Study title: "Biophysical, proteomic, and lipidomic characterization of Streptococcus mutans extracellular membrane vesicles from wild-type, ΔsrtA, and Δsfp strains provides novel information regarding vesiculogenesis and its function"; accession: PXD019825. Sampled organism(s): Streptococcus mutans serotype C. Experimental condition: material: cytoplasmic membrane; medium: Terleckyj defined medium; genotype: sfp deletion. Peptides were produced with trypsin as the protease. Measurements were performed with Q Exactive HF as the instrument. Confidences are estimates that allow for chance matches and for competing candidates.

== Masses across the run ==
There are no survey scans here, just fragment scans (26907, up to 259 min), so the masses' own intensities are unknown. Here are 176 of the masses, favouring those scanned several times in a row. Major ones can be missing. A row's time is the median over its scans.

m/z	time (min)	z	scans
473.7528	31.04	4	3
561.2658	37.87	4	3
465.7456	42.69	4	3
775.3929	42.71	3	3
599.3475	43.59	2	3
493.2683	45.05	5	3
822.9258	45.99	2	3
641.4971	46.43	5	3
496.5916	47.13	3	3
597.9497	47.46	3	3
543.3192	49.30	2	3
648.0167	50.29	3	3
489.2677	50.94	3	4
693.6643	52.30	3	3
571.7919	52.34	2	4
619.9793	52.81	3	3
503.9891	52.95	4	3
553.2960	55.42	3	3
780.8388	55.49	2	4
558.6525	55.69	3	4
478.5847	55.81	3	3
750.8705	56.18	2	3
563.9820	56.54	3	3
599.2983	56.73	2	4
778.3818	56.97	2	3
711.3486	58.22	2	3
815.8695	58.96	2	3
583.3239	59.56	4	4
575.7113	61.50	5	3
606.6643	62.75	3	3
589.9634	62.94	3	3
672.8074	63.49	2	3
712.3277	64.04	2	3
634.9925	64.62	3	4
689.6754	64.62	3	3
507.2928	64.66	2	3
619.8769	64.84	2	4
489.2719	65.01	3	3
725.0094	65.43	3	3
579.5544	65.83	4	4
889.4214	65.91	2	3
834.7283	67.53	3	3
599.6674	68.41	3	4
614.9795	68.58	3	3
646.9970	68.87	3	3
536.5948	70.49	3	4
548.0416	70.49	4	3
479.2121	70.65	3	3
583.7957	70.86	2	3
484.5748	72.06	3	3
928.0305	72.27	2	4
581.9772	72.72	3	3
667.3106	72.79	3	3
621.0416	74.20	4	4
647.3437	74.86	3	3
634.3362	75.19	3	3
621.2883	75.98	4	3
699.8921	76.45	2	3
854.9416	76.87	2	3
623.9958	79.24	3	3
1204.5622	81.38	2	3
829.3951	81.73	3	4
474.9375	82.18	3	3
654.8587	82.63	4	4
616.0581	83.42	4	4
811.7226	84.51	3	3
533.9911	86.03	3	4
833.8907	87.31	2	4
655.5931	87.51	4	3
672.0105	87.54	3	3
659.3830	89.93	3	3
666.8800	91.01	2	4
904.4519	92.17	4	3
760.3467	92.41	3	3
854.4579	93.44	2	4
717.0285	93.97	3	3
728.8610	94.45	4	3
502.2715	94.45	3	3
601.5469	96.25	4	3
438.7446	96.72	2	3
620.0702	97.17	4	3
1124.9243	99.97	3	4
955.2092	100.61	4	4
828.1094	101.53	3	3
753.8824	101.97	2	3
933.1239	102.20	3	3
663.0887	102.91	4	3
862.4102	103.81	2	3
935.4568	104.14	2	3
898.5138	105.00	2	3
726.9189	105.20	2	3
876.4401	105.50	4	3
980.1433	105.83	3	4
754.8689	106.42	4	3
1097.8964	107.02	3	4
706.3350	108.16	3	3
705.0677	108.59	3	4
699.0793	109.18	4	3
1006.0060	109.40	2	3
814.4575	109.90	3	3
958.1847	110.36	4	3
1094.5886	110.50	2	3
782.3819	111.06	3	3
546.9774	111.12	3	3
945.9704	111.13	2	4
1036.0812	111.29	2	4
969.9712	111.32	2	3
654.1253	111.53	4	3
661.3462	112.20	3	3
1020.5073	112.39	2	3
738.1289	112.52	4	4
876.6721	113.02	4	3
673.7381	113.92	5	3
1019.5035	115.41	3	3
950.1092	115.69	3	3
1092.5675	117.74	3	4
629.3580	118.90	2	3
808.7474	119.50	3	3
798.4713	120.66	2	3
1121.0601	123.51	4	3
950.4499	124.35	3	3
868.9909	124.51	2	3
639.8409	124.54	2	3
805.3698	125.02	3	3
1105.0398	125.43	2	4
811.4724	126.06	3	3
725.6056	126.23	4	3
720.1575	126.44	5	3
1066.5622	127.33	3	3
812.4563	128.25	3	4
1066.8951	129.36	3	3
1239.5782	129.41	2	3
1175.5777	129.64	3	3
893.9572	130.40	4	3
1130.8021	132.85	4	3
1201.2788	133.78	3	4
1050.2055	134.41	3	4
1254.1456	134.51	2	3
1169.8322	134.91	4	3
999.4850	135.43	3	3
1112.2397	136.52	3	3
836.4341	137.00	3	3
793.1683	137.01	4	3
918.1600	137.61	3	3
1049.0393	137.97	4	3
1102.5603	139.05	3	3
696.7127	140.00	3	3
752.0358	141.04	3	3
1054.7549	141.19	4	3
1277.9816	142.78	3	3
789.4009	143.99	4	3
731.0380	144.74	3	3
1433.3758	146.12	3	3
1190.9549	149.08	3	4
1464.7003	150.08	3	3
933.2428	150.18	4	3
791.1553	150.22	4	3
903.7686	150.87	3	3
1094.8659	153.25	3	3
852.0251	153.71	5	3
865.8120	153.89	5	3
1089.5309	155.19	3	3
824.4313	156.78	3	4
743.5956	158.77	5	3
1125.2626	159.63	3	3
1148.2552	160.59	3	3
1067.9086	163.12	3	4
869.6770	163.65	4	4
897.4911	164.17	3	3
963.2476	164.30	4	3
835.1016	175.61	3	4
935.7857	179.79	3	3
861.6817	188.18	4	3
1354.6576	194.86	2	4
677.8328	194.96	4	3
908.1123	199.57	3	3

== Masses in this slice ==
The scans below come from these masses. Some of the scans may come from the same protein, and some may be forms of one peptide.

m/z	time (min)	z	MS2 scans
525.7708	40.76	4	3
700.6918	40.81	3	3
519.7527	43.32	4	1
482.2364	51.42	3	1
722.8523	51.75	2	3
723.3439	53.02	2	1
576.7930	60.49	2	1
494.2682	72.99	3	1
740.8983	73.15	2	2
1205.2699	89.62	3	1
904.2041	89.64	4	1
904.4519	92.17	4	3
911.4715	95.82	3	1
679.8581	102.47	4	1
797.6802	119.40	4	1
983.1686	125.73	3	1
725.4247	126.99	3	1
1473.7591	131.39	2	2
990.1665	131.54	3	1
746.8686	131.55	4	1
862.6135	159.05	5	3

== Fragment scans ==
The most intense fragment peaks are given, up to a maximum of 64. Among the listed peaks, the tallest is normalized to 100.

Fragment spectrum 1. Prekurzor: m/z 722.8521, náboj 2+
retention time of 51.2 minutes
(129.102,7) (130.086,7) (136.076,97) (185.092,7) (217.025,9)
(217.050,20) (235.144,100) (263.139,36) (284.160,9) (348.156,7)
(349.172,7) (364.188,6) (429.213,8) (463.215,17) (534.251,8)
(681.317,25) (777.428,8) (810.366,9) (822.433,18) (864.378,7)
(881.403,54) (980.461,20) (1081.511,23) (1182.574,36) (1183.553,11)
Fragment ions:
235.144  a2
136.076  imm(Y)
881.403  y8
263.139  b2
1182.574  y11
681.317  y6
1081.511  y10
980.461  y9
463.215  y4
1183.553  b11
810.366  y7
534.251  y5
864.378  y8-NH3
129.102  y1-H2O
130.086  y1-NH3
348.156  int AEF
349.172  y3
364.188  b3
Proposed sequence: YVTTVAEFANSDK (0.99)
Protein: Serine protease HtrA (htrA, Q8DRQ6)

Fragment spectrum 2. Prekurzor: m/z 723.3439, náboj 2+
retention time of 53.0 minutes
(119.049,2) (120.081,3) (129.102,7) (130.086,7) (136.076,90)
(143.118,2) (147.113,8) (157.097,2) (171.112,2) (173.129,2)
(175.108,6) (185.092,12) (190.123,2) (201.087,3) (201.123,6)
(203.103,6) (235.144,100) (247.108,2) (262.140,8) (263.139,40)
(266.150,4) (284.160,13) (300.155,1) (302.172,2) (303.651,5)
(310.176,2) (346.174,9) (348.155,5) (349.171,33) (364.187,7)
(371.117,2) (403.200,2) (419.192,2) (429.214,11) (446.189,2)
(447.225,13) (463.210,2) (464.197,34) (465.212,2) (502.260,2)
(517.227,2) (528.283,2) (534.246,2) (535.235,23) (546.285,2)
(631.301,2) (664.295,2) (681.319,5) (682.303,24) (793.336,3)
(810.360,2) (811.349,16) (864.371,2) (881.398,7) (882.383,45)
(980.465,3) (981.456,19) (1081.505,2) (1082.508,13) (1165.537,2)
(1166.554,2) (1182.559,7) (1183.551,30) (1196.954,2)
Relative to scan 1, this peptide measures about 0.98 Da heavier. Recurring here: scan 1's b2, b3 and y3. Moved by the same mass: scan 1's y4 to 464.197, y5 to 535.235, y6 to 682.303, y7 to 811.349, y8 to 882.383.
Fragment ions:
235.144  a2
136.076  imm(Y)
882.383  y8
263.139  b2
464.197  y4
349.171  y3
1183.551  y11
682.303  y6
535.235  y5
981.456  y9
811.349  y7
284.160  int VTT-H2O
447.225  b4-H2O
1082.508  y10
185.092  int TT-H2O
346.174  b3-H2O
147.113  y1
262.140  y2
364.187  b3
129.102  y1-H2O
130.086  y1-NH3
203.103  int TT
201.123  int VT
175.108  int TT-CO
348.155  int AEF
120.081  imm(F)
793.336  y7-H2O
201.087  int AE
664.295  y6-H2O
173.129  int VT-CO
446.189  y4-H2O
517.227  y5-H2O
143.118  int VA-CO
419.192  int AEFA
302.172  int VTT
1165.537  y11-H2O
864.371  y8-H2O
171.112  int VA
300.155  int VAE
Proposed sequence: YVTTVAEFAN[Deamidated]SDK (0.99)
Protein: Serine protease HtrA (htrA, Q8DRQ6)

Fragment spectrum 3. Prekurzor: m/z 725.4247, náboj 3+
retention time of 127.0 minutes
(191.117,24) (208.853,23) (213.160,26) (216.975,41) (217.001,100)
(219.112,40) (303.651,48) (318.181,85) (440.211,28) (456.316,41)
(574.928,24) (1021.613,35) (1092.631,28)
Fragment ions:
318.181  b3
456.316  y4
219.112  b2
1021.613  y9
1092.631  y10
440.211  int PLND
213.160  int VL
191.117  a2
Proposed sequence: AFVLVPLNDIASELVHPVLK (0.90)
Protein: 2-amino-4-hydroxy-6-hydroxymethyldihydropteridine diphosphokinase (folK, A0AAX1K465)

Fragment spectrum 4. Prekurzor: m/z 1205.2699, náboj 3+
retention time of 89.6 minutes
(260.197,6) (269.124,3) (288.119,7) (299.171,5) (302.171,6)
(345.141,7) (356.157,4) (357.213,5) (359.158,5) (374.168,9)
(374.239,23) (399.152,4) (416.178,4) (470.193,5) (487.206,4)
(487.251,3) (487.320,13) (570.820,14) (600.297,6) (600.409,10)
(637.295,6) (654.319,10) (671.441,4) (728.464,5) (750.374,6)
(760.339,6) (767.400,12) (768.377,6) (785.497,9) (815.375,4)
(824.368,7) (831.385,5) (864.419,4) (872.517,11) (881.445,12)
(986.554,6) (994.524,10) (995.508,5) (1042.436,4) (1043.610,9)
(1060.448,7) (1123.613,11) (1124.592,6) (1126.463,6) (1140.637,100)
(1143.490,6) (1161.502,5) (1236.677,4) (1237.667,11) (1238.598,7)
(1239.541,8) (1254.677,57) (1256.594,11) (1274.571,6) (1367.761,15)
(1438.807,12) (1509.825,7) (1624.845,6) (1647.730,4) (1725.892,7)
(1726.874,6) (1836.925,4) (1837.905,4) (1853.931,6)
Fragment ions:
1140.637  y12
1254.677  y13
374.239  y3
1367.761  y14
570.820  y12^2
487.320  y4
1438.807  y15
872.517  y9
1256.594  b12-H2O
1123.613  y12-NH3
1237.667  y13-NH3
600.409  y5
785.497  y8
374.168  int STNA
1725.892  y18
288.119  int GET
1060.448  b10
1509.825  y16
345.141  int QTD
986.554  y10
1624.845  y17
260.197  y2
1143.490  b11-H2O
1274.571  b12
302.171  b3
760.339  b7
1161.502  b11
357.213  y3-NH3
359.158  int TDAA
299.171  int NAI
728.464  y7
1647.730  b16
1836.925  y19-NH3
1042.436  b10-H2O
416.178  int QTDA
356.157  int PGNS
1236.677  y13-H2O
671.441  y6
269.124  int NPG
Proposed sequence: TVTSQNENGETISTNAIQTDAAINPGNSGGALINIK (0.99)
Protein: Serine protease HtrA (htrA, Q8DRQ6)

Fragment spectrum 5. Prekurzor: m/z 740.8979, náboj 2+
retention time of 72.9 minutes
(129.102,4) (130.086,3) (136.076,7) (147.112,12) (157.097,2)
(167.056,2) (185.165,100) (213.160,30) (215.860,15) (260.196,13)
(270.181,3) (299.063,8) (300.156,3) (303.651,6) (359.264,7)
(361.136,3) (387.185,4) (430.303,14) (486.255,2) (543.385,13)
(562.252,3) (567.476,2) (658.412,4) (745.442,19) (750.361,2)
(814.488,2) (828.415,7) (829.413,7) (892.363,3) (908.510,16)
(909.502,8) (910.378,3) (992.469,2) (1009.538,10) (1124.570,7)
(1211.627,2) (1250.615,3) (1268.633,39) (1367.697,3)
Fragment ions:
185.165  a2
1268.633  y12
213.160  b2
745.442  y7
908.510  y8
430.303  y4
260.196  y2
543.385  y5
147.112  y1
1009.538  y9
359.264  y3
136.076  imm(Y)
1124.570  y10
658.412  y6
129.102  y1-H2O
387.185  int SDLA
270.181  b3
1250.615  y12-H2O
130.086  y1-NH3
361.136  int GSDT
1367.697  y13
300.156  int DLA
1211.627  y11
157.097  int VG
Proposed sequence: LVGSDTYSDLAVIK (0.99)
Protein: Serine protease HtrA (htrA, Q8DRQ6)

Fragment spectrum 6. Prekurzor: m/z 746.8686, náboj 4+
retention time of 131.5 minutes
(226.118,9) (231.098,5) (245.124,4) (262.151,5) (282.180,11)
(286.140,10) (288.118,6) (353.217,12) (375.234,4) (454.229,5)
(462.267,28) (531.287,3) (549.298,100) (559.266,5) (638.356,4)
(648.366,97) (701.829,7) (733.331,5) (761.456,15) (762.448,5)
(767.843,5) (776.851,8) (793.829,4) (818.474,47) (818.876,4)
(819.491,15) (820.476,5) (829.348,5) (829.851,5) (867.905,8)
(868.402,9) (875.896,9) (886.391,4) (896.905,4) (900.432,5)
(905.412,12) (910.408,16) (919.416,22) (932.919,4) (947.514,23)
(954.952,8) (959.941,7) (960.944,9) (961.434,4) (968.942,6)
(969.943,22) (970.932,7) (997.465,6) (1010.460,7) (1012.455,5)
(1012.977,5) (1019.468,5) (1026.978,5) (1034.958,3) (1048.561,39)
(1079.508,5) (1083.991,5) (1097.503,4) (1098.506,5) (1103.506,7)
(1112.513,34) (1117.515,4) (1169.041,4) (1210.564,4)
Fragment ions:
549.298  y5
648.366  y6
818.474  y8
1048.561  y10
462.267  y4
947.514  y9
761.456  y7
353.217  int PAIA
282.180  int PAI
286.140  b3
868.402  y16^2
288.118  int TEG
454.229  b5
262.151  y2
231.098  int TE
1117.515  y22^2
245.124  y2-NH3
375.234  y3
638.356  b7
531.287  y5-H2O
Proposed sequence: VGEPAIAIGSPLGSDYANSVTEGIVSSLSR with a calcium ion in place of two protons (+37.947 Da); the site is not settled (0.40)
Protein: Serine protease HtrA (htrA, Q8DRQ6), if the peptide is right

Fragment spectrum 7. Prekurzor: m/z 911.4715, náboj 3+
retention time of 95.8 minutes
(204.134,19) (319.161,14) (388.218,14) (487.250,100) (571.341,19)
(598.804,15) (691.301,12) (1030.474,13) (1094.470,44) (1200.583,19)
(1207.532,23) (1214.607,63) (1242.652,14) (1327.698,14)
Fragment ions:
487.250  y5
1214.607  b12
1094.470  y11
1207.532  y12
571.341  b5
204.134  y2
598.804  b12-H2O^2
1327.698  b13
319.161  y3
1030.474  y11-CH4SO
691.301  y7
Proposed sequence: DTLKIPSDVTSGIVVLSTQSGM[Oxidation]PADGK (0.90)
Protein: Serine protease HtrA (htrA, Q8DRQ6)

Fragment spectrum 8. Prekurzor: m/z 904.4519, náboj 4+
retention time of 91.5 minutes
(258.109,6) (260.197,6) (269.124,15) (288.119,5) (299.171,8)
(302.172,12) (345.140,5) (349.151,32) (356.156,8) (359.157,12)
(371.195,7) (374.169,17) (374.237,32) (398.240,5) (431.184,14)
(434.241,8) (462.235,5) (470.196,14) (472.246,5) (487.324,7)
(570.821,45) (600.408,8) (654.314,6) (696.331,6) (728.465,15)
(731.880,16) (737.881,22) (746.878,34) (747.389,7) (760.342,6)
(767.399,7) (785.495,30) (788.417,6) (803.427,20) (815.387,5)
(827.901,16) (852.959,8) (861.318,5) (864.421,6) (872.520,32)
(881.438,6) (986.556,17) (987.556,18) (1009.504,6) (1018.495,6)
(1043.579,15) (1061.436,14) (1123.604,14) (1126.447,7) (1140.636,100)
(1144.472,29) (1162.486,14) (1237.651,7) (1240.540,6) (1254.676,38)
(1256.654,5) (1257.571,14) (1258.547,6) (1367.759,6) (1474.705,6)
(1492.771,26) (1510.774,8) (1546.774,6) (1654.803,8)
Compared with scan 4, the neutral mass is about 0.99 Da heavier. The peaks in common include that scan's y7, y8, y9, y10, y12, y12^2, y13 and y14. Moved by the same mass: scan 4's b10 to 1061.436, b11 to 1162.486.
Fragment ions:
1140.636  y12
570.821  y12^2
1254.676  y13
374.237  y3
872.520  y9
785.495  y8
1144.472  b11-H2O
987.556  y10 13C
986.556  y10
374.169  int STNA
1043.579  y11
728.465  y7
269.124  int NPG
1061.436  b10
1257.571  b12-H2O
1123.604  y12-NH3
470.196  int PGNSGG
1162.486  b11
302.172  b3
359.157  int TDAA
600.408  y5
299.171  int NAI
356.156  int PGNS
487.324  y4
1237.651  y13-NH3
371.195  b4-H2O
260.197  y2
1367.759  y14
1258.547  b12-NH3
760.342  b7
258.109  int DAA
345.140  int QTD
288.119  int GET
Proposed sequence: TVTSQNEN[Deamidated]GETISTNAIQTDAAINPGNSGGALINIK (0.80)
Protein: Serine protease HtrA (htrA, Q8DRQ6), if the peptide is right

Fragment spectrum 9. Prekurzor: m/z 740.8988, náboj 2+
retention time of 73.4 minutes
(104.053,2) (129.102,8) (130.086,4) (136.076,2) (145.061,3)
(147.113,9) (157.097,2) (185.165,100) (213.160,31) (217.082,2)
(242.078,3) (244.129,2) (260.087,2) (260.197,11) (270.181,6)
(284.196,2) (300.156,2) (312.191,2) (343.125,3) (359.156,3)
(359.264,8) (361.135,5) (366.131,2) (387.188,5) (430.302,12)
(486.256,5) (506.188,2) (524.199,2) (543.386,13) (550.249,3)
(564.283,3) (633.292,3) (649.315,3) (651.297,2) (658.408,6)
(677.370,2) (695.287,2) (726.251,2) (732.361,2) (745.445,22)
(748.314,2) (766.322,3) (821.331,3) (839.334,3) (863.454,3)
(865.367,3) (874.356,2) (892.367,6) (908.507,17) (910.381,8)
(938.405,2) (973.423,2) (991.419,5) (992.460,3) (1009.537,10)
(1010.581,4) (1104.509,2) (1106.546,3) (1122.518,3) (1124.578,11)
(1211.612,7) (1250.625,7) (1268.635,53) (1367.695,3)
Same precursor as scan 5. The peaks in common include that scan's y5, y6, y7, y8, y10, y11, y12 and y13.
Fragment ions:
185.165  a2
1268.635  y12
213.160  b2
745.445  y7
908.507  y8
543.386  y5
430.302  y4
260.197  y2
1124.578  y10
147.113  y1
359.264  y3
129.102  y1-H2O
1211.612  y11
1250.625  y12-H2O
658.408  y6
270.181  b3
387.188  int SDLA
361.135  int GSDT
130.086  y1-NH3
1367.695  y13
242.078  int GSD-H2O
145.061  int GS
359.156  int VGSD
284.196  int LAV
136.076  imm(Y)
157.097  int VG
300.156  int DLA
260.087  int GSD
366.131  int YSD
217.082  int DT
938.405  b9
244.129  int VGS
Proposed sequence: LVGSDTYSDLAVIK (0.99)
Protein: Serine protease HtrA (htrA, Q8DRQ6)

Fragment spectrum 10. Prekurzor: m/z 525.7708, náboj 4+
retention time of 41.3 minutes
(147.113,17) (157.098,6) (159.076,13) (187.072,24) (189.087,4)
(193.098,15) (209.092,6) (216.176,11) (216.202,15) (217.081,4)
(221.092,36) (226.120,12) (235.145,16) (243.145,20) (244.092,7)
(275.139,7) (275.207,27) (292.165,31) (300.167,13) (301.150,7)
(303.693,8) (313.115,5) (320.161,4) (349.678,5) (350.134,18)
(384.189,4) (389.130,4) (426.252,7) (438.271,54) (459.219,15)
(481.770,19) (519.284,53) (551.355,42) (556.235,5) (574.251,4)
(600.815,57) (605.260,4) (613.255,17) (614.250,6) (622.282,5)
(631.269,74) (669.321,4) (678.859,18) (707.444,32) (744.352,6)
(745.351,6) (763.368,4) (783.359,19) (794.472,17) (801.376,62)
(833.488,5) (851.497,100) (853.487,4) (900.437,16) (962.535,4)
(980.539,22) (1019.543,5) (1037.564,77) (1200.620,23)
Fragment ions:
851.497  y8
1037.564  y10
631.269  b6
801.376  b8
600.815  y11^2
438.271  y3
519.284  y10^2
551.355  y4
221.092  int YG
707.444  y6
292.165  int YK
275.207  y2
187.072  int GE
1200.620  y11
980.539  y9
243.145  b2
783.359  b8-H2O
481.770  y9-H2O^2
678.859  y13^2
350.134  int YGE
794.472  y7
147.113  y1
613.255  b6-H2O
900.437  b9
193.098  int YG-CO
459.219  b4
159.076  int GE-CO
226.120  b2-NH3
244.092  int GEG
426.252  y8^2
301.150  int GSGV
157.098  int GV
744.352  b7
833.488  y8-H2O
556.235  b5-H2O
1019.543  y10-H2O
189.087  int SE-CO
389.130  int SEDG
962.535  y9-H2O
574.251  b5
320.161  int GVY
217.081  int SE
Proposed sequence: NKSEDGLGVYGEGSGVIYKK (0.99)
Protein: Serine protease HtrA (htrA, Q8DRQ6)

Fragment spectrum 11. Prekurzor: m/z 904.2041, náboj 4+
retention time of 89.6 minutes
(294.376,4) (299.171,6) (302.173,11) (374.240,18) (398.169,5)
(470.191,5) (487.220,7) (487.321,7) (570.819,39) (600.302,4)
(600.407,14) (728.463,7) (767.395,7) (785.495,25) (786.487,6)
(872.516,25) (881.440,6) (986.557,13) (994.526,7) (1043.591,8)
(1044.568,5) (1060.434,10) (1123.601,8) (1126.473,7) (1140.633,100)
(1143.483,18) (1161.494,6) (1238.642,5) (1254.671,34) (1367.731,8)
The same neutral mass as scan 4, at another charge and at about the same time. Recurring here: that scan's y5, y7, y8, y9, y10, y12, y12^2 and y13.
Fragment ions:
1140.633  y12
570.819  y12^2
1254.671  y13
872.516  y9
785.495  y8
374.240  y3
1143.483  b11-H2O
600.407  y5
986.557  y10
302.173  b3
1060.434  b10
1123.601  y12-NH3
1043.591  y11
728.463  y7
487.321  y4
299.171  int NAI
1161.494  b11
Proposed sequence: TVTSQNENGETISTNAIQTDAAINPGNSGGALINIK (0.90)
Protein: Serine protease HtrA (htrA, Q8DRQ6)

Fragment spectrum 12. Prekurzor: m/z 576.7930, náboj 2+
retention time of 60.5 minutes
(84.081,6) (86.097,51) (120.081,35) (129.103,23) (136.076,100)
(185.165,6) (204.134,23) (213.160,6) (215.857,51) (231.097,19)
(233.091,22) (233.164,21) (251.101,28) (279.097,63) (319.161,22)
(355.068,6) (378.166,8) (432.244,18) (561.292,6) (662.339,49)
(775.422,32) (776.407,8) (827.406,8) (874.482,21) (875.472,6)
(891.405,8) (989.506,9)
Fragment ions:
136.076  imm(Y)
279.097  b2
86.097  imm(L/I)
662.339  y6
775.422  y7
251.101  a2
129.103  y1-H2O
204.134  y2
319.161  y3
874.482  y8
231.097  int TE
432.244  y4
989.506  y9
378.166  b3
561.292  y5
213.160  int VI
84.081  imm(K-NH3)
185.165  int VI-CO
Proposed sequence: YDVITEIDGK (0.99)
Protein: Serine protease HtrA (htrA, Q8DRQ6)

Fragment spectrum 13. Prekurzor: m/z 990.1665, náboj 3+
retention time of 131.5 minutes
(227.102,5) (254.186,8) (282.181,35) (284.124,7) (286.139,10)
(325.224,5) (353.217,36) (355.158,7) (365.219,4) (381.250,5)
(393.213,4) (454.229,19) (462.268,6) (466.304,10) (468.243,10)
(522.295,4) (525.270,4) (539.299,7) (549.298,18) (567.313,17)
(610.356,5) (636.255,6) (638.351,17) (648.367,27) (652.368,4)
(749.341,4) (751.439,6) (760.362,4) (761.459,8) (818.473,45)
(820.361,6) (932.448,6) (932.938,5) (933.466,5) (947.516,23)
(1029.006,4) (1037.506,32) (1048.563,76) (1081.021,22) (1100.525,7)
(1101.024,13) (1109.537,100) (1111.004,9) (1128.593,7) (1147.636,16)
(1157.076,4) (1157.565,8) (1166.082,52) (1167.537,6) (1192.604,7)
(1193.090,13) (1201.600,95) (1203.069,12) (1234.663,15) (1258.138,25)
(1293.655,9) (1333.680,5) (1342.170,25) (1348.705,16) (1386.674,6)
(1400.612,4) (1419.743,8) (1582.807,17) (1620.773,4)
Fragment ions:
1109.537  y22^2
1201.600  y24^2
1048.563  y10
1166.082  y23^2
818.473  y8
353.217  int PAIA
282.181  int PAI
1037.506  y20^2
648.367  y6
1258.138  y25^2
1342.170  y27^2
947.516  y9
1081.021  y21^2
454.229  b5
549.298  y5
638.351  b7
567.313  b6
1582.807  y15
1147.636  y11
1348.705  y13
1234.663  y12
1193.090  y24-NH3^2
1101.024  y22-NH3^2
286.139  b3
466.304  int PAIAI
1293.655  y26^2
1419.743  y14
1157.565  y23-NH3^2
1100.525  y22-H2O^2
355.158  int GEPA
284.124  int GEP
751.439  b8
462.268  y4
610.356  a7
227.102  int EP
1157.076  y23-H2O^2
Proposed sequence: VGEPAIAIGSPLGSDYANSVTEGIVSSLSR and a sodium ion in place of a proton (+21.982 Da), position not fixed by the fragments (0.90)
Protein: Serine protease HtrA (htrA, Q8DRQ6)

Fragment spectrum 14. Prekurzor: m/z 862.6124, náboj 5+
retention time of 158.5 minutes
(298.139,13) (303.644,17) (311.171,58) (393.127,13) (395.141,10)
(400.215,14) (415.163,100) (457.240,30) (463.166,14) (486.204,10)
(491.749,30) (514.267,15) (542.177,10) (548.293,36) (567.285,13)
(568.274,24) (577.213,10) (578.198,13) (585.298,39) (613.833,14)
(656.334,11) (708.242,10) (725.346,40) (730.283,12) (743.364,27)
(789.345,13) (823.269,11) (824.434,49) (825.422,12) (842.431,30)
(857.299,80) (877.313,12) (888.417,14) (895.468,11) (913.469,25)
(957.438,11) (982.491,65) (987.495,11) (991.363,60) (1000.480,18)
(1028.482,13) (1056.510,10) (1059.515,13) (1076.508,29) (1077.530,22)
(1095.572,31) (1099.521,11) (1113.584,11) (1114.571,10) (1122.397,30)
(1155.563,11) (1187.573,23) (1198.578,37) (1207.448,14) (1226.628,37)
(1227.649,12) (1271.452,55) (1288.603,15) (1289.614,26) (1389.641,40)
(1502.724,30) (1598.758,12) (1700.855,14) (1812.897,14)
Fragment ions: no ion series assigned
Proposed sequence: no reliable match

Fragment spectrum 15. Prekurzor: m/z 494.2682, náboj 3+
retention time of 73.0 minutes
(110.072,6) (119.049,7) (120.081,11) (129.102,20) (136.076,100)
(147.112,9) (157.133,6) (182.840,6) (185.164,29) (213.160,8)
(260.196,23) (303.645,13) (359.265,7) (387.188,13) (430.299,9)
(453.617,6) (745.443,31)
Same neutral mass as scan 9, at another charge and at about the same time. Recurring here: scan 9's b2, y1, y2, y3, y4 and y7.
Fragment ions:
136.076  imm(Y)
745.443  y7
185.164  a2
260.196  y2
129.102  y1-H2O
387.188  int SDLA
430.299  y4
147.112  y1
213.160  b2
359.265  y3
Proposed sequence: LVGSDTYSDLAVIK (0.90)
Protein: Serine protease HtrA (htrA, Q8DRQ6)

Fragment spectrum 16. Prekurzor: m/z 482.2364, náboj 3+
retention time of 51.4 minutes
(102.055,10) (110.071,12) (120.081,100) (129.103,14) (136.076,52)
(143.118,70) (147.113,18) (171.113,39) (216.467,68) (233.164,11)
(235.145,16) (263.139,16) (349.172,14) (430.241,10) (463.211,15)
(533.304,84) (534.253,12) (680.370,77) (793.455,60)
The same neutral mass as scan 1, in a different charge state and at about the same time. The peaks in common include that scan's b2, y3, y4 and y5.
Fragment ions:
120.081  imm(F)
136.076  imm(Y)
147.113  y1
263.139  b2
235.145  a2
463.211  y4
129.103  y1-H2O
349.172  y3
534.253  y5
102.055  imm(E)
Proposed sequence: YVTTVAEFANSDK (0.90)
Protein: Serine protease HtrA (htrA, Q8DRQ6)

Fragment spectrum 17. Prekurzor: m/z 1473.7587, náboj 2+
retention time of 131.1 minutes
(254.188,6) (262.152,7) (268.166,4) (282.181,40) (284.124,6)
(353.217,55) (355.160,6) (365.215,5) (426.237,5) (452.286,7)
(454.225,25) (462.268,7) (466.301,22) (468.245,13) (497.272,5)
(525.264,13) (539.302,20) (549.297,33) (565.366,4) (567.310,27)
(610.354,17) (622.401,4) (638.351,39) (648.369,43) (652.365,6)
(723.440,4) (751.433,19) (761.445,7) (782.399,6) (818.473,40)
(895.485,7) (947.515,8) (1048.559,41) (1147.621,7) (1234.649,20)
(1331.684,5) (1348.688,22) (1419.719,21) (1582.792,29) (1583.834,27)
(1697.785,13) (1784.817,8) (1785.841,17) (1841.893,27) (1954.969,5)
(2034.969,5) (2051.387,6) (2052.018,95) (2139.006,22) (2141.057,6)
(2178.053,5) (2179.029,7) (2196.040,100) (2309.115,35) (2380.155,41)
Relative to scan 13, the neutral mass is about 21.97 Da lighter. The peaks in common include that scan's y8, y9, y10, y11, y12, y13, y14 and y15.
Fragment ions:
2196.040  y22
2052.018  y20
353.217  int PAIA
648.369  y6
1048.559  y10
2380.155  y24
282.181  int PAI
818.473  y8
638.351  b7
549.297  y5
1582.792  y15
1841.893  y18
567.310  b6
454.225  b5
1348.688  y13
466.301  int PAIAI
1419.719  y14
1234.649  y12
751.433  b8
610.354  a7
947.515  y9
462.268  y4
1147.621  y11
2179.029  y22-NH3
895.485  b10
262.152  y2
761.445  y7
355.160  int GEPA
284.124  int GEP
1954.969  y19
2178.053  y22-H2O
2034.969  y20-NH3
1331.684  y13-NH3
723.440  a8
268.166  int PLG
Proposed sequence: VGEPAIAIGSPLGSDYANSVTEGIVSSLSR (0.99)
Protein: Serine protease HtrA (htrA, Q8DRQ6)

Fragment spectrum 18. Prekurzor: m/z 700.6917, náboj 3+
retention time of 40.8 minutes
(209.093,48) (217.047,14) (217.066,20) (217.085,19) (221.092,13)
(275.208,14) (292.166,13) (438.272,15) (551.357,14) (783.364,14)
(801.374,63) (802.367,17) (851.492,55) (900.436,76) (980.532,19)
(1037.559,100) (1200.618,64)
The same neutral mass as scan 10, at another charge and at about the same time. Recurring here: that scan's b9, y2, y3, y4, y8, y9, y10 and y11.
Fragment ions:
1037.559  y10
900.436  b9
1200.618  y11
801.374  b8
851.492  y8
980.532  y9
438.272  y3
783.364  b8-H2O
551.357  y4
275.208  y2
292.166  int YK
221.092  int YG
Proposed sequence: NKSEDGLGVYGEGSGVIYKK (0.90)
Protein: Serine protease HtrA (htrA, Q8DRQ6)

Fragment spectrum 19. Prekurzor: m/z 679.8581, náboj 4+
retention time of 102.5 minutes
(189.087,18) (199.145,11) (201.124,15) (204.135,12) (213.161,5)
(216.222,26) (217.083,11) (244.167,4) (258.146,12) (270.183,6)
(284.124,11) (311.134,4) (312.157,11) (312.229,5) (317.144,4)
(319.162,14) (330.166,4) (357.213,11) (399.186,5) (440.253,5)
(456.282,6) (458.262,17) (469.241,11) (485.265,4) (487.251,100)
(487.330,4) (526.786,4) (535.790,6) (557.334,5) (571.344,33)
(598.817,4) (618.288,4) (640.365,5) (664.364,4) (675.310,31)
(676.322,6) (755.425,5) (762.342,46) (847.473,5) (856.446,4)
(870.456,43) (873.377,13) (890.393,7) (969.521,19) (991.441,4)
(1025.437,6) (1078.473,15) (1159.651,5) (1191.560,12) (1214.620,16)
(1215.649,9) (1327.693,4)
Against scan 7, this peptide measures about 15.99 Da lighter. Shared peaks include scan 7's b5, b12, b13, y2, y3 and y5. Shifted by that mass: scan 7's y7 to 675.310, y11 to 1078.473, y12 to 1191.560.
Fragment ions:
487.251  y5
762.342  y8
870.456  b8
571.344  b5
675.310  y7
969.521  b9
189.087  a2
458.262  b4
1214.620  b12
201.124  int VT
1078.473  y11
319.162  y3
873.377  y9-NH3
258.146  int SGI
204.135  y2
1191.560  y12
469.241  y5-H2O
199.145  int VV
357.213  int SGIV
284.124  int PAD
312.157  b3-H2O
217.083  b2
890.393  y9
270.183  int GIV
535.790  b10^2
399.186  int PSDV
213.161  int IV
312.229  int IVV
755.425  b7
440.253  b4-H2O
485.265  b9^2
330.166  b3
664.364  b13^2
991.441  y10
598.817  b12-H2O^2
317.144  int STQ
526.786  b10-H2O^2
1327.693  b13
618.288  y6
Proposed sequence: DTLKIPSDVTSGIVVLSTQSGMPADGK (0.99)
Protein: Serine protease HtrA (htrA, Q8DRQ6)

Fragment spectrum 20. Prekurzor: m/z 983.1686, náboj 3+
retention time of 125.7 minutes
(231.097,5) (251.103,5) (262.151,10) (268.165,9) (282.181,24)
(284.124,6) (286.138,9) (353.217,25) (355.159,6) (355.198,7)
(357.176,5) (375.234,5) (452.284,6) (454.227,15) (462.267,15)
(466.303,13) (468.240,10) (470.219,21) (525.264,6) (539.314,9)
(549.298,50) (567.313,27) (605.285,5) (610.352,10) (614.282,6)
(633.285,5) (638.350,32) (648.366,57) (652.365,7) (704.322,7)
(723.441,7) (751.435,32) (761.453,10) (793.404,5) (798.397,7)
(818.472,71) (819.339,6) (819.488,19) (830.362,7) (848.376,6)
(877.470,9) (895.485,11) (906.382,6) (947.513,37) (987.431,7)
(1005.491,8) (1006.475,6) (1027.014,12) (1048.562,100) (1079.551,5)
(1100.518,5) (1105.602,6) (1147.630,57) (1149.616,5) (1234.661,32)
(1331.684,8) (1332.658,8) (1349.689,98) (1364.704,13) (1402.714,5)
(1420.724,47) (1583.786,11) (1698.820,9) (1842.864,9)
Against scan 17, the neutral mass is about 0.98 Da heavier. Recurring here: scan 17's y5, y6, y7, y8, y9, y10, y11 and y12. Moved by the same mass: scan 17's y13 to 1349.689, y14 to 1420.724, y15 to 1583.786, y18 to 1842.864.
Fragment ions:
1048.562  y10
1349.689  y13
818.472  y8
648.366  y6
1147.630  y11
549.298  y5
1420.724  y14
947.513  y9
751.435  b8
638.350  b7
1234.661  y12
567.313  b6
353.217  int PAIA
282.181  int PAI
454.227  b5
462.267  y4
466.303  int PAIAI
1364.704  b15
1027.014  y20^2
1583.786  y15
895.485  b10
262.151  y2
610.352  a7
761.453  y7
1698.820  y16
539.314  a6
1842.864  y18
268.165  int PLG
877.470  b10-H2O
286.138  b3
1332.658  y13-NH3
1331.684  y27^2
355.198  int IGSP
723.441  a8
284.124  int GEP
355.159  int GEPA
375.234  y3
231.097  int TE
1402.714  y14-H2O
633.285  int PLGSDY
Proposed sequence: VGEPAIAIGSPLGSDYAN[Deamidated]SVTEGIVSSLSR (0.99)
Protein: Serine protease HtrA (htrA, Q8DRQ6)

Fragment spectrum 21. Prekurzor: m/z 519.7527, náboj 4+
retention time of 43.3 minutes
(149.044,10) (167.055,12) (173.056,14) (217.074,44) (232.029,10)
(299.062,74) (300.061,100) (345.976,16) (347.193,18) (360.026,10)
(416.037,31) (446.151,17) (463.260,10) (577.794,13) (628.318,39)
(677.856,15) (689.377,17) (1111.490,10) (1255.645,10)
Fragment ions:
628.318  y11^2
347.193  y3
446.151  b5
689.377  y6
677.856  y12^2
173.056  b2
577.794  y10^2
463.260  y8^2
Proposed sequence: DGDSAYLVTN[Deamidated]NHVVKDAEK (0.45); alternatively DGDSAYLVTNN[Deamidated]HVVKDAEK (0.45)
Too few site-determining ions to place the modification firmly.
Protein: Serine protease HtrA (htrA, Q8DRQ6)

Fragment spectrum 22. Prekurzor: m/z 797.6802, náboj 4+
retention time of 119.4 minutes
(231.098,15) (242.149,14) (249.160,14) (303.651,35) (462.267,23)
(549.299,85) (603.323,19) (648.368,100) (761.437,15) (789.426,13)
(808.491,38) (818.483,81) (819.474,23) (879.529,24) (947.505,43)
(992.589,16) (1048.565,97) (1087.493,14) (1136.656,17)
Against scan 17, this peptide measures about 241.19 Da heavier. Shared peaks include scan 17's y4, y5, y6, y8, y9 and y10. Shifted by that mass: scan 17's b6 to 808.491 (b8 here), b7 to 879.529 (b9 here), b10 to 1136.656 (b12 here).
Fragment ions:
648.368  y6
1048.565  y10
549.299  y5
818.483  y8
947.505  y9
808.491  b8
879.529  b9
462.267  y4
1136.656  b12
231.098  int TE
242.149  int AIG
Proposed sequence: IKVGEPAIAIGSPLGSDYANSVTEGIVSSLSR (0.90)
Protein: Serine protease HtrA (htrA, Q8DRQ6)

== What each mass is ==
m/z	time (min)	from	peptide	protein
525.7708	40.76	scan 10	NKSEDGLGVYGEGSGVIYKK	htrA
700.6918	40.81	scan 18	NKSEDGLGVYGEGSGVIYKK	htrA
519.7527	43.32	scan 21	DGDSAYLVTN[Deamidated]NHVVKDAEK (site uncertain)	htrA
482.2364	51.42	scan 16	YVTTVAEFANSDK	htrA
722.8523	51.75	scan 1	YVTTVAEFANSDK	htrA
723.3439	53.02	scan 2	YVTTVAEFAN[Deamidated]SDK	htrA
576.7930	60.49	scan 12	YDVITEIDGK	htrA
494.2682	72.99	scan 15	LVGSDTYSDLAVIK	htrA
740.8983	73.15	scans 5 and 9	LVGSDTYSDLAVIK	htrA
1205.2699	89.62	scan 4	TVTSQNENGETISTNAIQTDAAINPGNSGGALINIK	htrA
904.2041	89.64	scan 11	TVTSQNENGETISTNAIQTDAAINPGNSGGALINIK	htrA
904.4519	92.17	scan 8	TVTSQNEN[Deamidated]GETISTNAIQTDAAINPGNSGGALINIK (uncertain)	htrA, if the peptide is right
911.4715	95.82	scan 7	DTLKIPSDVTSGIVVLSTQSGM[Oxidation]PADGK	htrA
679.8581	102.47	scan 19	DTLKIPSDVTSGIVVLSTQSGMPADGK	htrA
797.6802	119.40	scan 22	IKVGEPAIAIGSPLGSDYANSVTEGIVSSLSR	htrA
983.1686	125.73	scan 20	VGEPAIAIGSPLGSDYAN[Deamidated]SVTEGIVSSLSR	htrA
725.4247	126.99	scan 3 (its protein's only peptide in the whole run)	AFVLVPLNDIASELVHPVLK	folK (rests on one peptide)
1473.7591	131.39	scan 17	VGEPAIAIGSPLGSDYANSVTEGIVSSLSR	htrA
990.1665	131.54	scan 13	VGEPAIAIGSPLGSDYANSVTEGIVSSLSR, carrying a sodium ion in place of a proton (+21.982 Da) at an undetermined site	htrA
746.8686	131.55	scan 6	VGEPAIAIGSPLGSDYANSVTEGIVSSLSR, carrying a calcium ion in place of two protons (+37.947 Da) at an undetermined site (only a guess)	htrA, if the peptide is right
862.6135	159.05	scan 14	unknown	-

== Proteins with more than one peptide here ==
- Scans 1, 2, 4, 5, 7, 9, 10, 11, 12, 13, 15, 16, 17, 18, 19, 20, 21 and 22: 9 peptides of Serine protease HtrA (htrA, Q8DRQ6). These scans cover residues 96-134, 149-162, 167-247, 316-342 and 346-355 of its 402 residues. Scans 6 and 8 may belong here too.